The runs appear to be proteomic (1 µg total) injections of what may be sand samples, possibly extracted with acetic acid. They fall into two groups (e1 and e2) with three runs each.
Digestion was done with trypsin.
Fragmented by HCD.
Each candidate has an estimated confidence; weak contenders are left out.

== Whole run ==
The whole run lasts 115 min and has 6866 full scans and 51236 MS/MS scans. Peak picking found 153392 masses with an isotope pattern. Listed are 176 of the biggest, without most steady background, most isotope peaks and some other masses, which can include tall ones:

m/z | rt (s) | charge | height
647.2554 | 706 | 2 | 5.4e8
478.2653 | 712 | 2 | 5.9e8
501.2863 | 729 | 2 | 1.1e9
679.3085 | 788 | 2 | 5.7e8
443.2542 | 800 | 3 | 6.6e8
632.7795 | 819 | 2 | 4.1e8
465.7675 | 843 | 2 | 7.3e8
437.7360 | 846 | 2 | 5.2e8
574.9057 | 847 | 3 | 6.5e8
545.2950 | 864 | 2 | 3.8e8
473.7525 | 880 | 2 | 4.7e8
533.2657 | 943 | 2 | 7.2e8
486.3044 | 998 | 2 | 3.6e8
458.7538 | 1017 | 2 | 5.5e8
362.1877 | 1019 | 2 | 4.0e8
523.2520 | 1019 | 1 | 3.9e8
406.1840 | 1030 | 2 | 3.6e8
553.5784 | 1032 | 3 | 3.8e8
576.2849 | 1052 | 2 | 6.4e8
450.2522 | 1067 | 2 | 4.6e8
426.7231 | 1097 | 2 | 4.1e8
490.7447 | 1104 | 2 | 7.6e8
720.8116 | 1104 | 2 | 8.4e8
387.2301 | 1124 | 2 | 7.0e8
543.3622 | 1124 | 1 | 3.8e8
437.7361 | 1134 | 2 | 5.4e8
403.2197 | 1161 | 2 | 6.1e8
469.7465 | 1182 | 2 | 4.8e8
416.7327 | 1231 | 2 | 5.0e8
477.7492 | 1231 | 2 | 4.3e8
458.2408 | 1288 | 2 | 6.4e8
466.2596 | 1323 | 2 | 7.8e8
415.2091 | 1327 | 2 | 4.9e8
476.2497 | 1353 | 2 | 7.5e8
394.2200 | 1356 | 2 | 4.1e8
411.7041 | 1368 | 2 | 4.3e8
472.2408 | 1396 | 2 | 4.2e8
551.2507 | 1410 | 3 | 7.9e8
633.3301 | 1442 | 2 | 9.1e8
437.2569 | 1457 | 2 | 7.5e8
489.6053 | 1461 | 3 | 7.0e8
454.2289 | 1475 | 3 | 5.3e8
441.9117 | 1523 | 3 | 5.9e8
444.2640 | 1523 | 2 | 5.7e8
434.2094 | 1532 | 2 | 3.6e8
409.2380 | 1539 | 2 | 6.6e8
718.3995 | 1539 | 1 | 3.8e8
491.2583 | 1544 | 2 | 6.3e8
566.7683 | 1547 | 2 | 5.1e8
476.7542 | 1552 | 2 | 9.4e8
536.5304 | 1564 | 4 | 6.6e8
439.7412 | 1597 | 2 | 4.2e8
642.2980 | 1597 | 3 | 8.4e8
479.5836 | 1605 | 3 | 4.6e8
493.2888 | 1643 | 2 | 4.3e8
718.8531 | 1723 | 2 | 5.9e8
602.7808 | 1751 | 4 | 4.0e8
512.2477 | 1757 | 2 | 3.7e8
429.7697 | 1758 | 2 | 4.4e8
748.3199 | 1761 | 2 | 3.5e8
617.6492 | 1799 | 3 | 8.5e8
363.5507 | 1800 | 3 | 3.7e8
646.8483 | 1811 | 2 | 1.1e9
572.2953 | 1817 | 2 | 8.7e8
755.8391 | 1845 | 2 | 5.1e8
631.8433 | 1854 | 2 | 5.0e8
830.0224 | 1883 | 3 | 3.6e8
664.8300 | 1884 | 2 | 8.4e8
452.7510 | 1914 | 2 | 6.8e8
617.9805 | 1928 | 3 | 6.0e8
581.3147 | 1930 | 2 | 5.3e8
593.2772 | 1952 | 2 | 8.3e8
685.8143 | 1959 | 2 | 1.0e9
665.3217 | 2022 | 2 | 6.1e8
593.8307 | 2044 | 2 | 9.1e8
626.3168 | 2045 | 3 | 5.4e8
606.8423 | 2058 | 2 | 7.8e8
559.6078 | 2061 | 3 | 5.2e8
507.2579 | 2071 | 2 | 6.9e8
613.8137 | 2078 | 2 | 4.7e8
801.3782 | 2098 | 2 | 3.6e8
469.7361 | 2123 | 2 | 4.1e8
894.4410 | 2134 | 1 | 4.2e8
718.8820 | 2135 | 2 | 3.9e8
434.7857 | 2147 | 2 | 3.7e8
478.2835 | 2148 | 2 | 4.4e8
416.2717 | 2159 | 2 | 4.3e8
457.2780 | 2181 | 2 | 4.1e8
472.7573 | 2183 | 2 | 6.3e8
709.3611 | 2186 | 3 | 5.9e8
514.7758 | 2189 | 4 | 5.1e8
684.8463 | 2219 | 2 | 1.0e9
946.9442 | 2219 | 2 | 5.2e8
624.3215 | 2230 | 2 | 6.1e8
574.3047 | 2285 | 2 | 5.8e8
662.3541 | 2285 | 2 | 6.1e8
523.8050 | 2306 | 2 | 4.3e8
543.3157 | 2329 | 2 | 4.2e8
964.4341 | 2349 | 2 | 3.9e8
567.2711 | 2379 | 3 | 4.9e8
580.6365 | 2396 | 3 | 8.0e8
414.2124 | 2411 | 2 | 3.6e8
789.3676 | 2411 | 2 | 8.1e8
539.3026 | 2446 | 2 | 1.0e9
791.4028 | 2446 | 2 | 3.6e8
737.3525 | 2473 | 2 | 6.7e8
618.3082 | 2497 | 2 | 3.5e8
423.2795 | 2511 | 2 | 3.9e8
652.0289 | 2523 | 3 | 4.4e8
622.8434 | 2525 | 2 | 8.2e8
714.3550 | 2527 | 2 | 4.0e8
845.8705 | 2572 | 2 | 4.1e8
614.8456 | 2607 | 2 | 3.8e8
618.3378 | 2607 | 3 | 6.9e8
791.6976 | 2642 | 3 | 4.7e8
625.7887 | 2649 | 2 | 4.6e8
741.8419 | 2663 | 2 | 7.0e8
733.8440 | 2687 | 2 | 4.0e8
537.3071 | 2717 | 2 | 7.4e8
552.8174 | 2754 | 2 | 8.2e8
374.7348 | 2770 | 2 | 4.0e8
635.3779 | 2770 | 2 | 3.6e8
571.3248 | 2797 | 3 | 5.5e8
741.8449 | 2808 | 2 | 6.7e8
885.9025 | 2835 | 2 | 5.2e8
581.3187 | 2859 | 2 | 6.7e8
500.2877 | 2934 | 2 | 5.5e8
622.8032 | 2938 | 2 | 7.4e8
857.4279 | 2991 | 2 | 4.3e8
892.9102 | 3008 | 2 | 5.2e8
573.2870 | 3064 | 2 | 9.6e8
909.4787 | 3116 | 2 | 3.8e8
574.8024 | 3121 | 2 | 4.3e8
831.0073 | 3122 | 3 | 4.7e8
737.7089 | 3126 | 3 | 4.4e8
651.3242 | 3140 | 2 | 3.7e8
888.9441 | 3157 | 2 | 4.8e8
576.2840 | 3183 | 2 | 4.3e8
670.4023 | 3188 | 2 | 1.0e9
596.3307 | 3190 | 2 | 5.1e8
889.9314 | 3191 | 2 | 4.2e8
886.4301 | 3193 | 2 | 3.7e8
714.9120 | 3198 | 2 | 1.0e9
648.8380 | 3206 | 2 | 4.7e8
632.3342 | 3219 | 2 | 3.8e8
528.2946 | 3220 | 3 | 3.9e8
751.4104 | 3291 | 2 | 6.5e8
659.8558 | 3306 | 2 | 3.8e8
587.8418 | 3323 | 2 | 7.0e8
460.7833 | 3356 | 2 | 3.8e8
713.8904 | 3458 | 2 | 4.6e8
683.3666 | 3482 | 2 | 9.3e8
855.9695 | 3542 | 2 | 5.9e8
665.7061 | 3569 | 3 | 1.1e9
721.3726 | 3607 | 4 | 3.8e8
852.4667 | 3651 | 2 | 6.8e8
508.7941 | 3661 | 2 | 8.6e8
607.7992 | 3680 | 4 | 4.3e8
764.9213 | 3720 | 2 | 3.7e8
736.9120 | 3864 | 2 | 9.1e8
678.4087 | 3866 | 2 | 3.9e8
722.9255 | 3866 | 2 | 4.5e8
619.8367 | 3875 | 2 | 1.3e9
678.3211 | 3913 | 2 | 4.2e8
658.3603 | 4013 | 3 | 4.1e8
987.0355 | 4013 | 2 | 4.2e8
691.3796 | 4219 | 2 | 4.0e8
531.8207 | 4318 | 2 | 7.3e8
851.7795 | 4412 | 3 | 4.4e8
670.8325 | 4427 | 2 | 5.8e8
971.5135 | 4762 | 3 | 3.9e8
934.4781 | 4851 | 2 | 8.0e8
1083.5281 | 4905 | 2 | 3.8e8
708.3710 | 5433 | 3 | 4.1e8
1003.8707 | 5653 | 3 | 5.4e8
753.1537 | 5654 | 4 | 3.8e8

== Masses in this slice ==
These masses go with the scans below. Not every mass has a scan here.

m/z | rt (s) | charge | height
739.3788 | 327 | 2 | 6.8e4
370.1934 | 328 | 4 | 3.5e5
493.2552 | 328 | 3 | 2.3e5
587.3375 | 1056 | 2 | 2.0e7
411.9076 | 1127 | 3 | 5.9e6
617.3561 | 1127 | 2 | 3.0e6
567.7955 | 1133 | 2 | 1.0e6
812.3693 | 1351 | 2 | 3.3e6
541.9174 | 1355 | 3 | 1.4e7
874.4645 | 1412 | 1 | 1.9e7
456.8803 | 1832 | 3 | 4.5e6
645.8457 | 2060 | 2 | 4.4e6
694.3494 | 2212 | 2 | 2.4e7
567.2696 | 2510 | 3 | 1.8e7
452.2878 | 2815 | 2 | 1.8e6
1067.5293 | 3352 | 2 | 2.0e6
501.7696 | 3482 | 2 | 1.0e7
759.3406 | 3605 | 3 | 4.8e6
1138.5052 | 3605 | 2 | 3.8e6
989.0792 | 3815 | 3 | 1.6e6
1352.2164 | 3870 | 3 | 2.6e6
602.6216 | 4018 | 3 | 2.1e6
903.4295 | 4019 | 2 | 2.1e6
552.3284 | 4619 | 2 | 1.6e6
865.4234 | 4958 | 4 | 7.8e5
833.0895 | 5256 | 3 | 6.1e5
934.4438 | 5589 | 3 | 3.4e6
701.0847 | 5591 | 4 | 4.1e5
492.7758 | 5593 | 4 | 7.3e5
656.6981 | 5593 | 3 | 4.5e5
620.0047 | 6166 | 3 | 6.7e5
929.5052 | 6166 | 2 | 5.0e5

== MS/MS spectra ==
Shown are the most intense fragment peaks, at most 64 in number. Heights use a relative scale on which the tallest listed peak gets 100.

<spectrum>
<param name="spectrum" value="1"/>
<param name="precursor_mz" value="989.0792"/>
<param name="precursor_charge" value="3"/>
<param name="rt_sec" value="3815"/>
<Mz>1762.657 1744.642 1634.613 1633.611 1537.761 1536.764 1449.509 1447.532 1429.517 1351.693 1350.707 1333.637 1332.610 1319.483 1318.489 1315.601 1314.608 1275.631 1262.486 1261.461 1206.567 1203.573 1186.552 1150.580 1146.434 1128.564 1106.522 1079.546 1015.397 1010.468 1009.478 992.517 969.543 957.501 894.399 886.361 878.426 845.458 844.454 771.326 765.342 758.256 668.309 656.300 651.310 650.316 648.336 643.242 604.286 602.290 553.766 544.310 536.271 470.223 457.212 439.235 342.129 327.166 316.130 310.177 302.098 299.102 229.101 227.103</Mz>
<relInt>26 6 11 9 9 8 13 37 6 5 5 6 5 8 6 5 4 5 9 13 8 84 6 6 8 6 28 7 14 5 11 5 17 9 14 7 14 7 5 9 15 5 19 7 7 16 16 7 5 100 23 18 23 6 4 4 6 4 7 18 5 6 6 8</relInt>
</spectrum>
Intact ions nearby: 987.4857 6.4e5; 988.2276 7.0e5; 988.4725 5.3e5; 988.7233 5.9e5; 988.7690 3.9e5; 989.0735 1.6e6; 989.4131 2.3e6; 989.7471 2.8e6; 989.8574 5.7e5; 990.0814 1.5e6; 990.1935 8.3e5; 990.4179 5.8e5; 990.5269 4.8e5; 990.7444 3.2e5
Putative peptide: KPEDWDDEMDGEWEPPMIDNPEYK
Confidence in the match: almost certain, 99%
Interpreted peaks: 227.10 -> b4-NH3++; 229.10 -> internal-PM; 302.10 -> internal-DGE; 310.18 -> y2; 316.13 -> internal-EW; 342.13 -> internal-PED; 439.24 -> internal-PPMI; 457.21 -> internal-PMID; 470.22 -> b4; 536.27 -> y4; 553.77 -> y9++; 602.29 -> y10++; 650.32 -> y5; 656.30 -> b5; 668.31 -> internal-PPMIDN; 765.34 -> y6; 771.33 -> b6; 878.43 -> y7; 886.36 -> b7; 1009.48 -> y8; 1015.40 -> b8; 1106.52 -> y9; 1146.43 -> b9; 1186.55 -> y10-NH3; 1203.57 -> y10; 1261.46 -> b10; 1314.61 -> y11-H2O; 1315.60 -> y11-NH3; 1318.49 -> b11; 1319.48 -> b11 isotope; 1332.61 -> y11; 1429.52 -> b12-H2O; 1447.53 -> b12; 1633.61 -> b13; 1634.61 -> b13 isotope; 1744.64 -> b14-H2O; 1762.66 -> b14

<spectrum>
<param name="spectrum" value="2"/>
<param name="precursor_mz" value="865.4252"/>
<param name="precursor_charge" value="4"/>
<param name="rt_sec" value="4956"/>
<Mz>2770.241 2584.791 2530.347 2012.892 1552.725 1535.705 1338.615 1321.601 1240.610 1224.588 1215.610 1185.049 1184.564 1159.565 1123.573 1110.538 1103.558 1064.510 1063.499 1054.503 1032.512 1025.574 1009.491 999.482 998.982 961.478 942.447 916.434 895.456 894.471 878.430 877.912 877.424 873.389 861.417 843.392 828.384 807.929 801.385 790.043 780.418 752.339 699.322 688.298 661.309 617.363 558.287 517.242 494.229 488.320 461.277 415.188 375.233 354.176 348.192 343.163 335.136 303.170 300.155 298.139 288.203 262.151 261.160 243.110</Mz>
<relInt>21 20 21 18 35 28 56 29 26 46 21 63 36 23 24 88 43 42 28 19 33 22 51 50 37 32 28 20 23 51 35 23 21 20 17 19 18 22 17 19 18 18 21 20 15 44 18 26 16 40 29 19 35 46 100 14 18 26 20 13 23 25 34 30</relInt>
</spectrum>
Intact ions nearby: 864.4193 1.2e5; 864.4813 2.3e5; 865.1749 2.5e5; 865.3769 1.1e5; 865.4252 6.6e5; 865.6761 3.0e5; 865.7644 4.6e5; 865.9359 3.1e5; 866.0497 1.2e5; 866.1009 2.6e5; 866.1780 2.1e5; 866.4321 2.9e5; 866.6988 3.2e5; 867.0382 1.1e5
Putative peptide: SLFLVDMPQQYGNLDAIDVNNTDNYEILSR with an M+1 precursor
Confidence in the match: highly likely, 90%
Interpreted peaks: 262.15 -> y2; 300.16 -> internal-LDA; 335.14 -> internal-YGN; 343.16 -> internal-NLD; 348.19 -> b3; 354.18 -> internal-PQQ; 375.23 -> y3; 461.28 -> b4; 488.32 -> y4; 517.24 -> internal-PQQY; 617.36 -> y5; 661.31 -> y11-NH3++; 780.42 -> y6; 894.47 -> y7; 1009.49 -> y8; 1110.54 -> y9; 1159.57 -> b10; 1224.59 -> y10; 1321.60 -> y11-NH3; 1338.62 -> y11; 1535.71 -> y13-NH3; 1552.73 -> y13

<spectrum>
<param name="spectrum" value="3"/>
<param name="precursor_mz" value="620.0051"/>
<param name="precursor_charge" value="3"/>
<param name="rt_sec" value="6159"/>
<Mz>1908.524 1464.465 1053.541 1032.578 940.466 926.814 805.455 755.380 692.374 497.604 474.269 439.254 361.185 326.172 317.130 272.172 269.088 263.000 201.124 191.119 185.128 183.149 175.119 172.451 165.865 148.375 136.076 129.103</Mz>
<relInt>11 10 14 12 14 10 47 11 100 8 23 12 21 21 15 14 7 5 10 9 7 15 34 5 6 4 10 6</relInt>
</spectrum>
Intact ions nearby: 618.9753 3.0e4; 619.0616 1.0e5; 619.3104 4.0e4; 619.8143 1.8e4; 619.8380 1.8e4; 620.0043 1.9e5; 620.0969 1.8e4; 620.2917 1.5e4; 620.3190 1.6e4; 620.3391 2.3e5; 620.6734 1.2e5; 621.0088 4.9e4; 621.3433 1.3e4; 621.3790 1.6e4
Putative peptide: MGQPIDIANIIAFLADR
Confidence in the match: almost certain, 99%
Interpreted peaks: 175.12 -> y1; 185.13 -> internal-IA; 317.13 -> b3; 326.17 -> internal-PID; 361.19 -> y3; 439.25 -> internal-PIDI; 474.27 -> y4; 692.37 -> y6; 755.38 -> b7; 805.46 -> y7; 940.47 -> b9; 1032.58 -> y9; 1053.54 -> b10

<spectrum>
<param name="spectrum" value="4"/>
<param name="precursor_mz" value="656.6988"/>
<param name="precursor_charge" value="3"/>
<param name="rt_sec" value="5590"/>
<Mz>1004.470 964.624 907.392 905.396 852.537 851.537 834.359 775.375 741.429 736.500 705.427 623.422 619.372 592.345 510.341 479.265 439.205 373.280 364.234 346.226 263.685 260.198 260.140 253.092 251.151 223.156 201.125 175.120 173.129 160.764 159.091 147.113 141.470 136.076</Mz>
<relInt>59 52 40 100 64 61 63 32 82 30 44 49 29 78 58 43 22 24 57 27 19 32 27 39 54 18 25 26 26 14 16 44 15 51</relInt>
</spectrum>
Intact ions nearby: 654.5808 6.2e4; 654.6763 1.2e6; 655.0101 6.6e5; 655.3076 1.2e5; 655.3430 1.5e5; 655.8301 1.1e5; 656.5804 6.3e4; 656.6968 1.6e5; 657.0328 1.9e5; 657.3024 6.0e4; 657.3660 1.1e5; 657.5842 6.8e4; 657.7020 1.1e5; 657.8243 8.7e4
Putative peptide: MVHDFGFAVLDILHLLK
Confidence in the match: almost certain, 99%
Interpreted peaks: 147.11 -> y1; 223.16 -> internal-LH-CO; 251.15 -> internal-LH; 253.09 -> internal-HD; 260.20 -> y2; 364.23 -> internal-ILH; 373.28 -> y3; 479.27 -> internal-DILH; 510.34 -> y4; 623.42 -> y5; 736.50 -> y6; 834.36 -> b7; 851.54 -> y7; 852.54 -> y7 isotope; 905.40 -> b8; 964.62 -> y8; 1004.47 -> b9

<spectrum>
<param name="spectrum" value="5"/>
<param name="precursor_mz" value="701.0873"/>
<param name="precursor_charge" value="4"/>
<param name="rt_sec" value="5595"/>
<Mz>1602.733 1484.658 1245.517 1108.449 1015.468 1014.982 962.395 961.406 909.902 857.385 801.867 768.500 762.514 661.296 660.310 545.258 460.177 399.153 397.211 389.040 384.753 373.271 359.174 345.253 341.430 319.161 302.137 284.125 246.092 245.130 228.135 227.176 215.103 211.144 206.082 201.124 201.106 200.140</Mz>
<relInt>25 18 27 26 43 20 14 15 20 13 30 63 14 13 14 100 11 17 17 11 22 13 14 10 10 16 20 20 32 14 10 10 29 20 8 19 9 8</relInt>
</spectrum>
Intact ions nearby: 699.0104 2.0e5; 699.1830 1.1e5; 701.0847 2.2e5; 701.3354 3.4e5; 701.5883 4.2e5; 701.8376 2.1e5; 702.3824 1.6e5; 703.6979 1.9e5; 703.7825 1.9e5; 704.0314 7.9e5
Putative peptide: DVSLMNLPLSEPFIHFDWDPEGDK
Confidence in the match: highly likely, 90%
Interpreted peaks: 200.14 -> internal-NL-CO; 201.12 -> internal-SL; 211.14 -> internal-LP; 215.10 -> b2; 228.14 -> internal-NL; 245.13 -> internal-PF; 246.09 -> internal-MN; 284.13 -> b3-H2O; 302.14 -> b3; 319.16 -> y3; 359.17 -> internal-LMN; 397.21 -> b4-H2O; 399.15 -> internal-DPEG; 545.26 -> y5; 660.31 -> b6; 801.87 -> y13++; 857.39 -> y14-H2O++; 909.90 -> y15++; 961.41 -> y8; 1014.98 -> y17++; 1108.45 -> y9; 1245.52 -> y10; 1602.73 -> y13

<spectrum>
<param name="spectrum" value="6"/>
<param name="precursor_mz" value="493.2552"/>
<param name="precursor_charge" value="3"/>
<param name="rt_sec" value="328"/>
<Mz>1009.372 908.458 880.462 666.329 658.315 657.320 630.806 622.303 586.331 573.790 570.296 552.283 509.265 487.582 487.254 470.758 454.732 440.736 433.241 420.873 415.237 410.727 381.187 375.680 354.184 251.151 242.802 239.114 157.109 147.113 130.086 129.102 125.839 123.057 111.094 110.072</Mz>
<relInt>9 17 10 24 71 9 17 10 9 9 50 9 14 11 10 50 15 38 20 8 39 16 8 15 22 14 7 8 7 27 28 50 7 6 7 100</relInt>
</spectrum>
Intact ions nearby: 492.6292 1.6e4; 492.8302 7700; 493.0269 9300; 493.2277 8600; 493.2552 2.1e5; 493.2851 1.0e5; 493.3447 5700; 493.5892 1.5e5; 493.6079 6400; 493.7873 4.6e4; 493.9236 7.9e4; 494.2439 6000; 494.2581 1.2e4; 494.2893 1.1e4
Putative peptide: RKEEDLHHTNAK
Confidence in the match: almost certain, 99%
Interpreted peaks: 110.07 -> immonium H; 129.10 -> y1-H2O; 130.09 -> y1-NH3; 147.11 -> y1; 239.11 -> internal-HT; 251.15 -> internal-LH; 354.18 -> y6++; 410.73 -> y7++; 415.24 -> y4-H2O; 433.24 -> y4; 454.73 -> b7++; 487.25 -> parent-H2O+++; 487.58 -> parent-NH3+++; 552.28 -> y5-H2O; 570.30 -> y5; 573.79 -> b9++; 622.30 -> b10-NH3++; 630.81 -> b10++; 657.32 -> b11-H2O++; 658.32 -> b5; 666.33 -> b11++; 880.46 -> a7; 908.46 -> b7

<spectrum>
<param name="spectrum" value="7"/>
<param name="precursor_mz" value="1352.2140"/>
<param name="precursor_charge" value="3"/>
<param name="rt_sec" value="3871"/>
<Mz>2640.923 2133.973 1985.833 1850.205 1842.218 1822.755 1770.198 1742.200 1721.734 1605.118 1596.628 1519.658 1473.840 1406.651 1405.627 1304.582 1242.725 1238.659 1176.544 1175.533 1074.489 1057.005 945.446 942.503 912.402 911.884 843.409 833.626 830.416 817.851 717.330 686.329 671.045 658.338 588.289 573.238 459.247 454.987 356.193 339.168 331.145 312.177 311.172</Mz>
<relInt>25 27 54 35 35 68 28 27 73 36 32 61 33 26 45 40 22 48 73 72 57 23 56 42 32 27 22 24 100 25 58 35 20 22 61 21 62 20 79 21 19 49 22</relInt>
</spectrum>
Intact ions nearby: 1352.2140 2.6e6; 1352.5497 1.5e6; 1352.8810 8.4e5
Putative peptide: no peptide assigned

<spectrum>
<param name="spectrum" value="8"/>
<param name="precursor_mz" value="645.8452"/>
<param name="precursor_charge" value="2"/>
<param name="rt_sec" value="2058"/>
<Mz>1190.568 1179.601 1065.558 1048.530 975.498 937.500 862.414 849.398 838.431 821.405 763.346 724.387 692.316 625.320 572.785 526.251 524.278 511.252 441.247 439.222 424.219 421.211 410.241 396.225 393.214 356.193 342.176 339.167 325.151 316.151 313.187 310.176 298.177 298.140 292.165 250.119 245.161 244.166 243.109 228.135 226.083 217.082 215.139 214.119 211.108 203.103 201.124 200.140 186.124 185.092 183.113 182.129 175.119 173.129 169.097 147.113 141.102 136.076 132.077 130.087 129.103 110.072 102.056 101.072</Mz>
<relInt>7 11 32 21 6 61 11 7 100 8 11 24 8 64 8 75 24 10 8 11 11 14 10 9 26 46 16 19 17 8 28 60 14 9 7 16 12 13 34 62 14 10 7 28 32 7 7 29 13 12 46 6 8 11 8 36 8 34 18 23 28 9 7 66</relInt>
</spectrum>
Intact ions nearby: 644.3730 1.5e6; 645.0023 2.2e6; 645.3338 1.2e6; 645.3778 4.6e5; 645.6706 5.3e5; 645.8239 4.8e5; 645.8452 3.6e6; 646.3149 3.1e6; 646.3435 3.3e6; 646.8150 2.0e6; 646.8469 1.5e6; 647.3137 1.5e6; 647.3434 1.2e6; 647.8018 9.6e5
Putative peptide: TTLLVASEDVDK
Confidence in the match: highly likely, 90%
Interpreted peaks: 102.06 -> immonium E; 129.10 -> y1-H2O; 130.09 -> y1-NH3; 147.11 -> y1; 185.09 -> b2-H2O; 203.10 -> b2; 298.18 -> b3-H2O; 692.32 -> y6; 763.35 -> y7; 862.41 -> y8; 975.50 -> y9

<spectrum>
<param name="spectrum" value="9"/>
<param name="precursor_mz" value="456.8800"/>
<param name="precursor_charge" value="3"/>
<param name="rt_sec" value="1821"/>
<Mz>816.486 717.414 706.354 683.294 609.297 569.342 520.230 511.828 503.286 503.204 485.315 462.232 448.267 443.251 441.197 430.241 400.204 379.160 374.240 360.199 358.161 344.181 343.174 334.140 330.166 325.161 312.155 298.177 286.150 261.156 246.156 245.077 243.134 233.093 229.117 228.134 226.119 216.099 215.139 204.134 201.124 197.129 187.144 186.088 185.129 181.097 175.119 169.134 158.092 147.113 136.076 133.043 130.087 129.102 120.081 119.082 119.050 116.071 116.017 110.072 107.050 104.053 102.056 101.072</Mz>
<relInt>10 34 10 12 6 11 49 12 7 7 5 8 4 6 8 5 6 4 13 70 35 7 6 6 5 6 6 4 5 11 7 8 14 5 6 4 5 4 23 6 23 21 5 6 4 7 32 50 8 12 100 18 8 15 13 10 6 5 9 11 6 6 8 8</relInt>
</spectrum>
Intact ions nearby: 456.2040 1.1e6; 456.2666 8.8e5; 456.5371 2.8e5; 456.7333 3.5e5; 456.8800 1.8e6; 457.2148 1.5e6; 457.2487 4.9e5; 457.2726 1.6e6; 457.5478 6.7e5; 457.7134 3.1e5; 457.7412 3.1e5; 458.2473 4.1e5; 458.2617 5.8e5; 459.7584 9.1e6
Putative peptide: LEDLTNYC[+57.0215]GQR
Confidence in the match: almost certain, 99%
Interpreted peaks: 101.07 -> immonium Q; 102.06 -> immonium E; 133.04 -> immonium C(cam); 136.08 -> immonium Y; 158.09 -> y1-NH3; 175.12 -> y1; 186.09 -> internal-GQ; 201.12 -> internal-DL-CO; 215.14 -> a2; 216.10 -> internal-TN; 229.12 -> internal-DL; 243.13 -> b2; 245.08 -> internal-ED; 286.15 -> y2-NH3; 330.17 -> a3; 343.17 -> y3-NH3; 358.16 -> b3; 360.20 -> y3; 379.16 -> internal-TNY; 503.20 -> y4-NH3; 520.23 -> y4; 683.29 -> y5

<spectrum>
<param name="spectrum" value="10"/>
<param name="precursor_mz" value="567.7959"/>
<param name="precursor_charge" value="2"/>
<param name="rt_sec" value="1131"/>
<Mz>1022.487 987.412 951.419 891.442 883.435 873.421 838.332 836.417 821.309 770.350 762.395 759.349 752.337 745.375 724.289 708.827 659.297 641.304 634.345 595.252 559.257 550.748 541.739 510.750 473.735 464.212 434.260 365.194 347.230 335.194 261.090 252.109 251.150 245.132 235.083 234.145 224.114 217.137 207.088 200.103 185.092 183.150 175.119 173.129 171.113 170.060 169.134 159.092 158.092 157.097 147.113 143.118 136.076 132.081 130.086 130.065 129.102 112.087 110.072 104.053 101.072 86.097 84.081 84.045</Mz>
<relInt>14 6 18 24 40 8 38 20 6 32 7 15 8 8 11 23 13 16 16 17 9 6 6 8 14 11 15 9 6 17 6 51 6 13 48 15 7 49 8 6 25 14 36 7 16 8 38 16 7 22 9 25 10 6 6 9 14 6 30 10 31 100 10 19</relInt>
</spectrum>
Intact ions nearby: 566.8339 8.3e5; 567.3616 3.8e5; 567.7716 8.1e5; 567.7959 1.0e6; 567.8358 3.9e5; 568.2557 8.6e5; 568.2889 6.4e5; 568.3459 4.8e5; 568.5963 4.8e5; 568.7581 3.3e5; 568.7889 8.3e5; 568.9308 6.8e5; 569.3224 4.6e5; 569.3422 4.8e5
Putative peptide: VAQGCEIVTSK
Confidence in the match: almost certain, 99%
Interpreted peaks: 84.05 -> immonium E-H2O; 84.08 -> immonium K-NH3; 86.10 -> immonium L/I; 101.07 -> immonium Q; 129.10 -> y1-H2O; 130.09 -> y1-NH3; 143.12 -> a2; 147.11 -> y1; 171.11 -> b2; 234.15 -> y2; 335.19 -> y3; 434.26 -> y4; 473.74 -> y9-H2O++; 836.42 -> y8; 883.44 -> b9-H2O

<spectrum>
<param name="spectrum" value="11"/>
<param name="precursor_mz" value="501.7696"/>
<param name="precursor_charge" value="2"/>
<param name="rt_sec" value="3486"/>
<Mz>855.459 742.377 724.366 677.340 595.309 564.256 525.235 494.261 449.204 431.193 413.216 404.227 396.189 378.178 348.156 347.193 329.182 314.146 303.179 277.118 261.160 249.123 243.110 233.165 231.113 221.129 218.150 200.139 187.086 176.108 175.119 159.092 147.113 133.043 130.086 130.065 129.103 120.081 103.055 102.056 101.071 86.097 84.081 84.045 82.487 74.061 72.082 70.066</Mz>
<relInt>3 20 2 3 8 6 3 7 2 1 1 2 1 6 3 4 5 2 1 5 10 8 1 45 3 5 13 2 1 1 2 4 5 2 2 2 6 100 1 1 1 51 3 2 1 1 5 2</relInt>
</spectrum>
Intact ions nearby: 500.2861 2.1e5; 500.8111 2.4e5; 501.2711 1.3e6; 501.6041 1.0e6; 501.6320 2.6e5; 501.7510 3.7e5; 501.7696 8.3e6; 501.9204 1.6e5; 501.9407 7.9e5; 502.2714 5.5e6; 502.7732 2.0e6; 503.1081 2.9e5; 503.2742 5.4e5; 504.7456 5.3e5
Putative peptide: FLFTFEAK
Confidence in the match: almost certain, 99%
Interpreted peaks: 74.06 -> immonium T; 84.05 -> immonium E-H2O; 84.08 -> immonium K-NH3; 86.10 -> immonium L/I; 102.06 -> immonium E; 120.08 -> immonium F; 129.10 -> y1-H2O; 130.09 -> y1-NH3; 147.11 -> y1; 200.14 -> y2-H2O; 218.15 -> y2; 221.13 -> internal-FT-CO; 231.11 -> internal-FT-H2O; 233.17 -> a2; 249.12 -> internal-FT; 261.16 -> b2; 277.12 -> internal-FE; 329.18 -> y3-H2O; 347.19 -> y3; 348.16 -> internal-FEA; 396.19 -> internal-FTF; 449.20 -> internal-TFEA; 494.26 -> y4; 525.24 -> internal-FTFE; 595.31 -> y5; 724.37 -> y6-H2O; 742.38 -> y6; 855.46 -> y7

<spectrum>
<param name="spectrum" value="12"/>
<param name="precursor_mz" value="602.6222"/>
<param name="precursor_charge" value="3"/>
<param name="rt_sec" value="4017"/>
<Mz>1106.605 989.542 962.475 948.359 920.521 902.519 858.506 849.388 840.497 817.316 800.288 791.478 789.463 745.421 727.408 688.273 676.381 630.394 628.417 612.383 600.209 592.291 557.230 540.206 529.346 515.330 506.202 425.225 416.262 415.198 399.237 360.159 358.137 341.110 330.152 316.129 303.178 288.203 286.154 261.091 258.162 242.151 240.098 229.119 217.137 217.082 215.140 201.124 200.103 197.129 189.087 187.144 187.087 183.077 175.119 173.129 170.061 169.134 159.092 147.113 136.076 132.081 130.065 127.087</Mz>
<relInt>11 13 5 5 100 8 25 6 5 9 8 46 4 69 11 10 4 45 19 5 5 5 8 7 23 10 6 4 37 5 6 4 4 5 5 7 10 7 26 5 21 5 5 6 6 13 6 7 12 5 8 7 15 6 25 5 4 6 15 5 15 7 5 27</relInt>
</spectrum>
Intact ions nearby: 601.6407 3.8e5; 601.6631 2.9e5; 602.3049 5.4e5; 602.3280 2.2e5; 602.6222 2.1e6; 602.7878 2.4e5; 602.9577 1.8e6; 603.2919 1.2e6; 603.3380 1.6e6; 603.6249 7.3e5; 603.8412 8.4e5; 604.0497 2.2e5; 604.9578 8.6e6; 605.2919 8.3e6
Putative peptide: AQQDNMEMLDTILQR
Confidence in the match: almost certain, 99%
Interpreted peaks: 175.12 -> y1; 183.08 -> b2-NH3; 187.14 -> internal-TI-CO; 189.09 -> internal-DT-CO; 197.13 -> internal-TI-H2O; 200.10 -> b2; 201.12 -> internal-LD-CO; 215.14 -> internal-TI; 217.08 -> internal-DT; 229.12 -> internal-LD; 242.15 -> internal-LQ; 261.09 -> internal-ME; 286.15 -> y2-NH3; 303.18 -> y2; 358.14 -> internal-QDN; 360.16 -> internal-MLD; 399.24 -> y3-NH3; 416.26 -> y3; 529.35 -> y4; 540.21 -> b5-NH3; 557.23 -> b5; 612.38 -> y5-H2O; 630.39 -> y5; 688.27 -> b6; 727.41 -> y6-H2O; 745.42 -> y6; 800.29 -> b7-NH3; 817.32 -> b7; 840.50 -> y7-H2O; 858.51 -> y7; 948.36 -> b8; 989.54 -> y8

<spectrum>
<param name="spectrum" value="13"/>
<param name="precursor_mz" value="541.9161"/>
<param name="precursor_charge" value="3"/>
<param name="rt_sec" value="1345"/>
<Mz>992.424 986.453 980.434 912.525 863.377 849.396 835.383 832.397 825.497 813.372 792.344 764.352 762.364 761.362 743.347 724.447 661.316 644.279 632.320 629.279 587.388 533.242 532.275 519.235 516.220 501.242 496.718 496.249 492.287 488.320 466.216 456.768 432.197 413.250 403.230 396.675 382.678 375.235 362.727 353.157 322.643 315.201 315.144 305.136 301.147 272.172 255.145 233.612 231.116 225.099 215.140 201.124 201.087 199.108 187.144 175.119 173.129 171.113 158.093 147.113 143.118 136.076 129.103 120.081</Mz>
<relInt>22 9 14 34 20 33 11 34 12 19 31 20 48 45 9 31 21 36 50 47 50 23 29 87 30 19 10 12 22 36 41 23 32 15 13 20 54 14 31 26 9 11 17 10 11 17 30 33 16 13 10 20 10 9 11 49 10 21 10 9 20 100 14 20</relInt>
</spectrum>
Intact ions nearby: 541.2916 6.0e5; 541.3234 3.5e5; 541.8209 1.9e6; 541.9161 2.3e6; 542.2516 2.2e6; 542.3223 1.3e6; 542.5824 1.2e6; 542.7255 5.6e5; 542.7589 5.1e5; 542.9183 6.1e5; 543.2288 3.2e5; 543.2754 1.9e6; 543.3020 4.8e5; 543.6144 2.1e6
Putative peptide: HRGDYYAEISC[+57.0215]PR
Confidence in the match: almost certain, 99%
Interpreted peaks: 136.08 -> immonium Y; 158.09 -> y1-NH3; 173.13 -> internal-IS-CO; 175.12 -> y1; 201.09 -> internal-AE; 201.12 -> internal-IS; 225.10 -> b4-NH3++; 233.61 -> b4++; 255.15 -> y2-NH3; 272.17 -> y2; 315.14 -> b5++; 396.68 -> b6++; 466.22 -> b4; 496.72 -> b8++; 519.24 -> y4; 629.28 -> b5; 632.32 -> y5; 743.35 -> y6-H2O; 761.36 -> y6; 764.35 -> a6; 792.34 -> b6; 832.40 -> y7; 835.38 -> a7; 863.38 -> b7; 992.42 -> b8
Likely interfering peptide: VASTHVLSLR/2 at m/z 541.82, with 171.11 -> b2; 375.24 -> y3; 488.32 -> y4; 496.25 -> b5; 587.39 -> y5; 724.45 -> y6; 825.50 -> y7; 912.53 -> y8

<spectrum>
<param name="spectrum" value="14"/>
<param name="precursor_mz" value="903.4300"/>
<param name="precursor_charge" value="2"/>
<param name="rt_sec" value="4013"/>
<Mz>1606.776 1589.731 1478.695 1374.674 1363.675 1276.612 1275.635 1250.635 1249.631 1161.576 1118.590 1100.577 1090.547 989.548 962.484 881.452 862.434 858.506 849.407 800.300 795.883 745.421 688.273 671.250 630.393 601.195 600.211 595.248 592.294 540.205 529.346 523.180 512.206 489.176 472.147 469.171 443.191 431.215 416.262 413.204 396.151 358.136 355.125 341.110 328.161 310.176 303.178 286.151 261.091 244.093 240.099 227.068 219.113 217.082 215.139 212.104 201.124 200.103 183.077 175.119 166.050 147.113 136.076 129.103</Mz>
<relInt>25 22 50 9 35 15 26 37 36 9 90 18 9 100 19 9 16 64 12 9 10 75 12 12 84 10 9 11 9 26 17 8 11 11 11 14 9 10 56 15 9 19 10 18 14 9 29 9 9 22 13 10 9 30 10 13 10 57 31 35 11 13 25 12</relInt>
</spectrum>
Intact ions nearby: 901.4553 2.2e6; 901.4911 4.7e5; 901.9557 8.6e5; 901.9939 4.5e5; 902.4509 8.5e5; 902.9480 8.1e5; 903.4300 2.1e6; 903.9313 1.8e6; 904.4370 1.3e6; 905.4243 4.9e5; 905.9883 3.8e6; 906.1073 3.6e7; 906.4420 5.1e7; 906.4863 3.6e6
Same neutral mass as scan 12, in a different charge state and at about the same time. Shared peaks include scan 12's y1, y2, y3, y4, y5, y6, y7 and y8.
Putative peptide: AQQDNMEMLDTILQR
Confidence in the match: almost certain, 99%
Interpreted peaks: 175.12 -> y1; 183.08 -> b2-NH3; 200.10 -> b2; 215.14 -> internal-TI; 217.08 -> internal-DT; 244.09 -> internal-QD; 261.09 -> internal-ME; 286.15 -> y2-NH3; 303.18 -> y2; 328.16 -> b3; 358.14 -> internal-QDN; 416.26 -> y3; 443.19 -> b4; 489.18 -> internal-QDNM; 529.35 -> y4; 540.21 -> b5-NH3; 630.39 -> y5; 671.25 -> b6-NH3; 688.27 -> b6; 745.42 -> y6; 858.51 -> y7; 989.55 -> y8; 1100.58 -> y9-H2O; 1118.59 -> y9; 1249.63 -> y10; 1250.64 -> y10 isotope; 1363.68 -> y11; 1478.70 -> y12; 1589.73 -> y13-NH3

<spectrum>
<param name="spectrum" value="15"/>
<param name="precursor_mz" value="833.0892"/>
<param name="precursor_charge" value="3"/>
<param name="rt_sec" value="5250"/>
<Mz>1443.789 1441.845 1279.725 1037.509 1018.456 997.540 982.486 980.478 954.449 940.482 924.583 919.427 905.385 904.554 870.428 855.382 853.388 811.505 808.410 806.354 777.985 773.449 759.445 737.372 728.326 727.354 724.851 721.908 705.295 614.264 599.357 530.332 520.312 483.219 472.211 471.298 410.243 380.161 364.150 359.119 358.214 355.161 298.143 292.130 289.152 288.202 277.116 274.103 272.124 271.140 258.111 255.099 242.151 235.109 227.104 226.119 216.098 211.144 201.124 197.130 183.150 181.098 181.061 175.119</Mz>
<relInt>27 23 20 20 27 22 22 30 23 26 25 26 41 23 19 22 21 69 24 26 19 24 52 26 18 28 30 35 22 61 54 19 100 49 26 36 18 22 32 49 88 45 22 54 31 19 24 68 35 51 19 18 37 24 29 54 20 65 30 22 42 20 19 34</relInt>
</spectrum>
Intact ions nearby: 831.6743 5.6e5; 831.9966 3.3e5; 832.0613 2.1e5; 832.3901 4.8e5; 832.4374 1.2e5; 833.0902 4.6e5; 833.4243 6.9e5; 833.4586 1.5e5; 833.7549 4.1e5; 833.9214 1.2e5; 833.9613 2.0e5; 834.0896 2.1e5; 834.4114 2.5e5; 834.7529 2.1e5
Putative peptide: no reliable match

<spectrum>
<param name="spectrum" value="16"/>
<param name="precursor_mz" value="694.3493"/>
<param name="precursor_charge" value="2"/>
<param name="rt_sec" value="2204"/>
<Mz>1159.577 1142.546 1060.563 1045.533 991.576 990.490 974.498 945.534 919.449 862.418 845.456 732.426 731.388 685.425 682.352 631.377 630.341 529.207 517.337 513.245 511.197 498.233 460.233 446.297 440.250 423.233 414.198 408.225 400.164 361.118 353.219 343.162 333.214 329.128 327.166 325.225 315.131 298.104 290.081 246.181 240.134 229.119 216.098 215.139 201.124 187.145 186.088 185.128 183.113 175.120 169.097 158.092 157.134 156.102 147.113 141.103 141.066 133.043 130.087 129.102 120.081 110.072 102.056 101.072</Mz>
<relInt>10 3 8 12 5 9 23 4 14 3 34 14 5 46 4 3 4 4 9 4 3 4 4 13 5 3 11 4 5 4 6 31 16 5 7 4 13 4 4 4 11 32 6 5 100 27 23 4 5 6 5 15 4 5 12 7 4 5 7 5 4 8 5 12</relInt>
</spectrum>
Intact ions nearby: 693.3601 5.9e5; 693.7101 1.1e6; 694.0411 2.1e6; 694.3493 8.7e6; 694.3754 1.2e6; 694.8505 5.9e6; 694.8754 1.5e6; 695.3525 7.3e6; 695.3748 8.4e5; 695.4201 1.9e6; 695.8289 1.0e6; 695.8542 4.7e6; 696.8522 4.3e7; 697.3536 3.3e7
Putative peptide: DINAEC[+57.0215]PAALSVK
Confidence in the match: almost certain, 99%
Interpreted peaks: 102.06 -> immonium E; 129.10 -> y1-H2O; 130.09 -> y1-NH3; 133.04 -> immonium C(cam); 141.10 -> internal-PA-CO; 147.11 -> y1; 157.13 -> internal-AL-CO; 158.09 -> internal-NA-CO; 169.10 -> internal-PA; 185.13 -> internal-AL; 186.09 -> internal-NA; 201.12 -> a2; 229.12 -> b2; 240.13 -> internal-PAA; 246.18 -> y2; 290.08 -> internal-EC[+57.0215]; 315.13 -> internal-NAE; 329.13 -> internal-C[+57.0215]PA; 333.21 -> y3; 343.16 -> b3; 353.22 -> internal-PAAL; 361.12 -> internal-AEC[+57.0215]; 400.16 -> internal-C[+57.0215]PAA; 414.20 -> b4; 423.23 -> y8++; 440.25 -> internal-PAALS; 446.30 -> y4; 517.34 -> y5; 685.43 -> y7; 845.46 -> y8; 974.50 -> y9; 1045.53 -> y10; 1142.55 -> y11-NH3; 1159.58 -> y11

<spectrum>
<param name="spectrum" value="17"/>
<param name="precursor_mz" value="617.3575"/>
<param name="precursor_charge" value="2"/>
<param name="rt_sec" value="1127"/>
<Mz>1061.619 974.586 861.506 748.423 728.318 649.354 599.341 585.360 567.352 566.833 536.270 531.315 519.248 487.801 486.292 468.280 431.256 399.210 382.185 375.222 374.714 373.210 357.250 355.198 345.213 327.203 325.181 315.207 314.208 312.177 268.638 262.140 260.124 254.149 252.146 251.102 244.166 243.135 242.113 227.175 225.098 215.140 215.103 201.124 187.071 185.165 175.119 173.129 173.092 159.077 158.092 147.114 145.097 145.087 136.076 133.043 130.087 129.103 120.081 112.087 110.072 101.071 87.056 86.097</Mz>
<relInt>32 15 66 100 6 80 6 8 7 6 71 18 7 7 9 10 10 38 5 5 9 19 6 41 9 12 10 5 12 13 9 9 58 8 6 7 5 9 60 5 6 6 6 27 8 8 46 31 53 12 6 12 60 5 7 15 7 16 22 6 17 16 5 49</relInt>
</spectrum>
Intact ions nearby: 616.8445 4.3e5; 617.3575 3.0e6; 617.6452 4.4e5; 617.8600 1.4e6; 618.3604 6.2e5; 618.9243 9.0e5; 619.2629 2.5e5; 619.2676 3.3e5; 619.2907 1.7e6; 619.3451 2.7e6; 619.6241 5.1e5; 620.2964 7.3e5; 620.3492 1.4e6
Putative peptide: TASLIVLHSHR
Confidence in the match: almost certain, 99%
Interpreted peaks: 86.10 -> immonium L/I; 110.07 -> immonium H; 112.09 -> immonium R-NH3; 145.10 -> a2; 158.09 -> y1-NH3; 159.08 -> internal-AS; 173.09 -> b2; 173.13 -> internal-SL-CO; 175.12 -> y1; 201.12 -> internal-SL; 225.10 -> internal-HS; 227.18 -> internal-LI; 242.11 -> b3-H2O; 260.12 -> b3; 312.18 -> y2; 314.21 -> internal-SLI; 325.18 -> y5++; 345.21 -> a4; 355.20 -> b4-H2O; 373.21 -> b4; 374.71 -> y6++; 382.19 -> y3-NH3; 399.21 -> y3; 431.26 -> y7++; 468.28 -> b5-H2O; 486.29 -> b5; 487.80 -> y8++; 519.25 -> y4-NH3; 531.32 -> y9++; 536.27 -> y4; 566.83 -> y10++; 567.35 -> b6-H2O; 585.36 -> b6; 649.35 -> y5; 748.42 -> y6; 861.51 -> y7; 974.59 -> y8; 1061.62 -> y9

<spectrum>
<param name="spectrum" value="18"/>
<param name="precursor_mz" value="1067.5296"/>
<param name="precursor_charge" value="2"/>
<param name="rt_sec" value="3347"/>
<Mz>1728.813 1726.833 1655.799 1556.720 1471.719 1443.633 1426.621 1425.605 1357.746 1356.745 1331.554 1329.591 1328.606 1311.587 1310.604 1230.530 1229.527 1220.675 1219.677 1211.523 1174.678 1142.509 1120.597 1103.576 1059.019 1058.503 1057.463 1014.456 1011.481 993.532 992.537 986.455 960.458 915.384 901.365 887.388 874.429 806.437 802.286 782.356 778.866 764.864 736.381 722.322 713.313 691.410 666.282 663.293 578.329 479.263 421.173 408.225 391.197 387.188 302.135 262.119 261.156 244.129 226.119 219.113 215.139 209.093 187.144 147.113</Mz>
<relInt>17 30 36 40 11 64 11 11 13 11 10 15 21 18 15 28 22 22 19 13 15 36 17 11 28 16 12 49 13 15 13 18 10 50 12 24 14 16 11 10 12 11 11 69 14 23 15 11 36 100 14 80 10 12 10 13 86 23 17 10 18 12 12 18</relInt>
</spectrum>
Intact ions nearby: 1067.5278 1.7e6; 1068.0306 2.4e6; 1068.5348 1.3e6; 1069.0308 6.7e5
Putative peptide: ITGDFEDHVQSVDIVAFNK
Confidence in the match: almost certain, 99%
Interpreted peaks: 147.11 -> y1; 187.14 -> a2; 215.14 -> b2; 219.11 -> internal-AF; 244.13 -> y2-NH3; 261.16 -> y2; 262.12 -> internal-FN; 302.14 -> internal-SVD; 387.19 -> b4; 391.20 -> y3-NH3; 408.23 -> y3; 421.17 -> internal-TGDF; 479.26 -> y4; 578.33 -> y5; 663.29 -> b6; 691.41 -> y6; 713.31 -> b13-H2O++; 722.32 -> b13++; 736.38 -> y13++; 778.87 -> b14++; 806.44 -> y7; 874.43 -> y15++; 887.39 -> a8; 915.38 -> b8; 960.46 -> y17++; 986.46 -> a9; 992.54 -> y9; 993.53 -> y9 isotope; 1014.46 -> b9; 1058.50 -> parent-H2O++; 1059.02 -> parent-NH3++; 1103.58 -> y10-NH3; 1120.60 -> y10; 1142.51 -> b10; 1211.52 -> b11-H2O; 1219.68 -> y11; 1220.68 -> y11 isotope; 1229.53 -> b11; 1230.53 -> b11 isotope; 1310.60 -> b12-H2O; 1311.59 -> b12-NH3; 1328.61 -> b12; 1356.75 -> y12; 1357.75 -> y12 isotope; 1425.61 -> b13-H2O; 1426.62 -> b13-NH3; 1443.63 -> b13; 1556.72 -> b14; 1655.80 -> b15; 1726.83 -> b16

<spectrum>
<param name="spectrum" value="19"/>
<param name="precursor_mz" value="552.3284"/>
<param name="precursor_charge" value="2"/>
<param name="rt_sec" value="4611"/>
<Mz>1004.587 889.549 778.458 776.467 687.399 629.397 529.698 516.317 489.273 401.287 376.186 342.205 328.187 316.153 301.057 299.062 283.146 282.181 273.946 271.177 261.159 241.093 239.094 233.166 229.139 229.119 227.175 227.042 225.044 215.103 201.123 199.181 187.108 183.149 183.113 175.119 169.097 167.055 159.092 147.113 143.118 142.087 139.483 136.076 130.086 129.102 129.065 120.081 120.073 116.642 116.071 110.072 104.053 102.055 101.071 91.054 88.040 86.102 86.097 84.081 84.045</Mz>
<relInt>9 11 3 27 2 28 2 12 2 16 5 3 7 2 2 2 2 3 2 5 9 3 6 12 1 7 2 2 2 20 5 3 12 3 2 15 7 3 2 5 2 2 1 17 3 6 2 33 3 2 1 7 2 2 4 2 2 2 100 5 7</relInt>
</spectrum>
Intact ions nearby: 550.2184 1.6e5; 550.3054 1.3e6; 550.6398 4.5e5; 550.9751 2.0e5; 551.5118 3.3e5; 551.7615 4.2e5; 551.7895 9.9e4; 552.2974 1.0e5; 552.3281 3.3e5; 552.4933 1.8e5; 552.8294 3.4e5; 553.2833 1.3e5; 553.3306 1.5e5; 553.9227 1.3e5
Putative peptide: VDLFLDILR
Confidence in the match: almost certain, 99%
Interpreted peaks: 86.10 -> immonium L/I; 88.04 -> immonium D; 120.08 -> immonium F; 175.12 -> y1; 187.11 -> a2; 199.18 -> internal-IL-CO; 201.12 -> internal-DL-CO; 215.10 -> b2; 227.18 -> internal-IL; 229.12 -> internal-DL; 233.17 -> internal-LF-CO; 261.16 -> internal-LF; 271.18 -> y2-NH3; 328.19 -> b3; 342.21 -> internal-LDI; 376.19 -> internal-DLF; 401.29 -> y3; 489.27 -> internal-DLFL; 516.32 -> y4; 629.40 -> y5; 776.47 -> y6; 889.55 -> y7; 1004.59 -> y8

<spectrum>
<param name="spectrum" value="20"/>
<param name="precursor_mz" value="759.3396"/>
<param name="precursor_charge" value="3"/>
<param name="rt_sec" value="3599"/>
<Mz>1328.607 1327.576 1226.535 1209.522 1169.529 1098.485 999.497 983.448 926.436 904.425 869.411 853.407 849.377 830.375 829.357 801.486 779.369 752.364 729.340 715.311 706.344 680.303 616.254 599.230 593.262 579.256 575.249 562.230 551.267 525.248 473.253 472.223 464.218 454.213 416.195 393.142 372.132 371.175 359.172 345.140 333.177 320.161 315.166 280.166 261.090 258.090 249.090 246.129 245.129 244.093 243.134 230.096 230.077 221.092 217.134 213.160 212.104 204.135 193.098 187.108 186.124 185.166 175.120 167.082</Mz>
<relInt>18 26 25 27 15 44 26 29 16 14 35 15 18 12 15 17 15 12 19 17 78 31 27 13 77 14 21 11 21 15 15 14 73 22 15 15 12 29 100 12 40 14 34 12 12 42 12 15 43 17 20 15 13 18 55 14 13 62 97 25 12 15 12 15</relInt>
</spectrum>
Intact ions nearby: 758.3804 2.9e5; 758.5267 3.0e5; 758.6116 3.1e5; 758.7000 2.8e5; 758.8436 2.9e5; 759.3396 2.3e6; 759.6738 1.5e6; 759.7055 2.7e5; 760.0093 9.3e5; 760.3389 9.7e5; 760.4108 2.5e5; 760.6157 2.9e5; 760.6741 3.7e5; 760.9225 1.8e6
Putative peptide: GYPFNPC[+57.0215]LTQDNYLEMEGK
Confidence in the match: almost certain, 99%
Interpreted peaks: 186.12 -> y2-H2O; 187.11 -> y2-NH3; 193.10 -> a2; 204.14 -> y2; 212.10 -> internal-NP; 217.13 -> internal-PF-CO; 221.09 -> b2; 230.08 -> internal-DN; 230.10 -> internal-PC[+57.0215]-CO; 243.13 -> internal-LE; 244.09 -> internal-QD; 245.13 -> internal-PF; 258.09 -> internal-PC[+57.0215]; 261.09 -> internal-EM; 315.17 -> y3-H2O; 333.18 -> y3; 345.14 -> internal-TQD; 359.17 -> internal-PFN; 371.18 -> internal-PC[+57.0215]L; 372.13 -> internal-NPC[+57.0215]; 393.14 -> internal-DNY; 464.22 -> y4; 472.22 -> internal-PC[+57.0215]LT; 562.23 -> b5-NH3; 575.25 -> y5-H2O; 579.26 -> b5; 593.26 -> y5; 616.25 -> internal-PFNPC[+57.0215]; 706.34 -> y6; 715.31 -> internal-PC[+57.0215]LTQD; 729.34 -> internal-PFNPC[+57.0215]L; 849.38 -> y14++; 869.41 -> y7; 983.45 -> y8; 1098.49 -> y9; 1209.52 -> y10-NH3; 1226.54 -> y10; 1327.58 -> y11

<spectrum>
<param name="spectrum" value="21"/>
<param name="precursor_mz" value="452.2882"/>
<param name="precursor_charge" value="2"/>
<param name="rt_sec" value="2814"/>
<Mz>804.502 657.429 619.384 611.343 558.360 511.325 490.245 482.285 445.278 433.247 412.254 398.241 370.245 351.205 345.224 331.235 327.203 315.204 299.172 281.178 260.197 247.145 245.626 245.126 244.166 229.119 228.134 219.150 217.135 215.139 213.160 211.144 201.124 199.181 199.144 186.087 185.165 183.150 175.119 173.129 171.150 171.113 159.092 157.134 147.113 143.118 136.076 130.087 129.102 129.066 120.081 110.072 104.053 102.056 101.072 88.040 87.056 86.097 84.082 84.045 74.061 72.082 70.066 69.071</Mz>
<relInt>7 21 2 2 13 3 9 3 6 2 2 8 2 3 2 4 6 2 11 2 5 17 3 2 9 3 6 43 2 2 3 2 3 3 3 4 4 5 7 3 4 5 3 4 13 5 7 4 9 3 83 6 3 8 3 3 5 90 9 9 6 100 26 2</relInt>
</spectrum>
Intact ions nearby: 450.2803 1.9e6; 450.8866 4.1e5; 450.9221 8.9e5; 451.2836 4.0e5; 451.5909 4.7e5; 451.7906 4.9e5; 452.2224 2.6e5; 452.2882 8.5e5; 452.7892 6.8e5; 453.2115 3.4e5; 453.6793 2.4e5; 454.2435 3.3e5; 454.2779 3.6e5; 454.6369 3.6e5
Putative peptide: VFVLNALK
Confidence in the match: almost certain, 99%
Interpreted peaks: 72.08 -> immonium V; 84.08 -> immonium K-NH3; 86.10 -> immonium L/I; 87.06 -> immonium N; 120.08 -> immonium F; 129.10 -> y1-H2O; 130.09 -> y1-NH3; 147.11 -> y1; 185.17 -> internal-VL-CO; 186.09 -> internal-NA; 213.16 -> internal-VL; 219.15 -> a2; 228.13 -> internal-LN; 247.15 -> b2; 260.20 -> y2; 299.17 -> internal-LNA; 327.20 -> internal-VLN; 331.24 -> y3; 398.24 -> internal-VLNA; 412.25 -> internal-LNAL; 445.28 -> y4; 558.36 -> y5; 657.43 -> y6; 804.50 -> y7

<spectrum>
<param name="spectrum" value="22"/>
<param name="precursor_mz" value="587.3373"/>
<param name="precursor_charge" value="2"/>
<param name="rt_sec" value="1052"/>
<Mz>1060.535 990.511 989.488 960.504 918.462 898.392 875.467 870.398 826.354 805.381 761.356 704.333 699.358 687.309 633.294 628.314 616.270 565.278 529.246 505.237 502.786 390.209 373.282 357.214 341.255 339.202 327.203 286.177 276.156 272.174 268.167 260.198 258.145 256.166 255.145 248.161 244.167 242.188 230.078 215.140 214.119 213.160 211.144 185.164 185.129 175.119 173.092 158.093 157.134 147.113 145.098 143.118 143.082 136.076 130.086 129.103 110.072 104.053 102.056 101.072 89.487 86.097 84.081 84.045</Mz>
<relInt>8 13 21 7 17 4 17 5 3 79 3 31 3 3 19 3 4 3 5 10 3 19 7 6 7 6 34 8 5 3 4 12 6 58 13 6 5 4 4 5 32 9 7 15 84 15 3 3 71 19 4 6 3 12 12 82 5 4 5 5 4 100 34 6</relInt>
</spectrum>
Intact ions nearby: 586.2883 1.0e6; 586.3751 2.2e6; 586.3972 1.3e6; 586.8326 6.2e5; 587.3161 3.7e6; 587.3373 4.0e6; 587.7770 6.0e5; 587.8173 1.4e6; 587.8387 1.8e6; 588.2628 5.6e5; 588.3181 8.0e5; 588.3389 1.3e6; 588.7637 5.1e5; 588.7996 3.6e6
Putative peptide: none found

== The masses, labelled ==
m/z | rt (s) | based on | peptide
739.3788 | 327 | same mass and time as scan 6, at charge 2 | RKEEDLHHTNAK
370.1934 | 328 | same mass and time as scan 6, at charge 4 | RKEEDLHHTNAK
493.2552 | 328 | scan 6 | RKEEDLHHTNAK
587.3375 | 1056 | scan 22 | unassigned
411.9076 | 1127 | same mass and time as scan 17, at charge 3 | TASLIVLHSHR
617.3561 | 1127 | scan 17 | TASLIVLHSHR
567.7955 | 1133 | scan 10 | VAQGCEIVTSK
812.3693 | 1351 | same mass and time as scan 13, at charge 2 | HRGDYYAEISC[+57.0215]PR
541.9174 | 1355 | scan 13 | HRGDYYAEISC[+57.0215]PR
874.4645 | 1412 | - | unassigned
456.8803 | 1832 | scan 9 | LEDLTNYC[+57.0215]GQR
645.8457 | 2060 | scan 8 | TTLLVASEDVDK
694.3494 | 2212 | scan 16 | DINAEC[+57.0215]PAALSVK
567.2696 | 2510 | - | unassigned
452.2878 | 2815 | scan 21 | VFVLNALK
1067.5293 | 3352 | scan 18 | ITGDFEDHVQSVDIVAFNK
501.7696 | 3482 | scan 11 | FLFTFEAK
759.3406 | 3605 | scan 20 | GYPFNPC[+57.0215]LTQDNYLEMEGK
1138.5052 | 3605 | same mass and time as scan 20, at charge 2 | GYPFNPC[+57.0215]LTQDNYLEMEGK
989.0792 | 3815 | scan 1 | KPEDWDDEMDGEWEPPMIDNPEYK
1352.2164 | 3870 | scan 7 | unassigned
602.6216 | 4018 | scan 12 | AQQDNMEMLDTILQR
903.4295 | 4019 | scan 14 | AQQDNMEMLDTILQR
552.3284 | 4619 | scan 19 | VDLFLDILR
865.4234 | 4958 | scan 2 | SLFLVDMPQQYGNLDAIDVNNTDNYEILSR with an M+1 precursor
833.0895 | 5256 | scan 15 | unassigned
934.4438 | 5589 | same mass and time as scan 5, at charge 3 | DVSLMNLPLSEPFIHFDWDPEGDK
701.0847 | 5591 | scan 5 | DVSLMNLPLSEPFIHFDWDPEGDK
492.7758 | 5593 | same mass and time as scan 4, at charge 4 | MVHDFGFAVLDILHLLK
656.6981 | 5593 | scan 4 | MVHDFGFAVLDILHLLK
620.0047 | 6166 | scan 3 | MGQPIDIANIIAFLADR
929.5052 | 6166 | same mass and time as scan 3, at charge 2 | MGQPIDIANIIAFLADR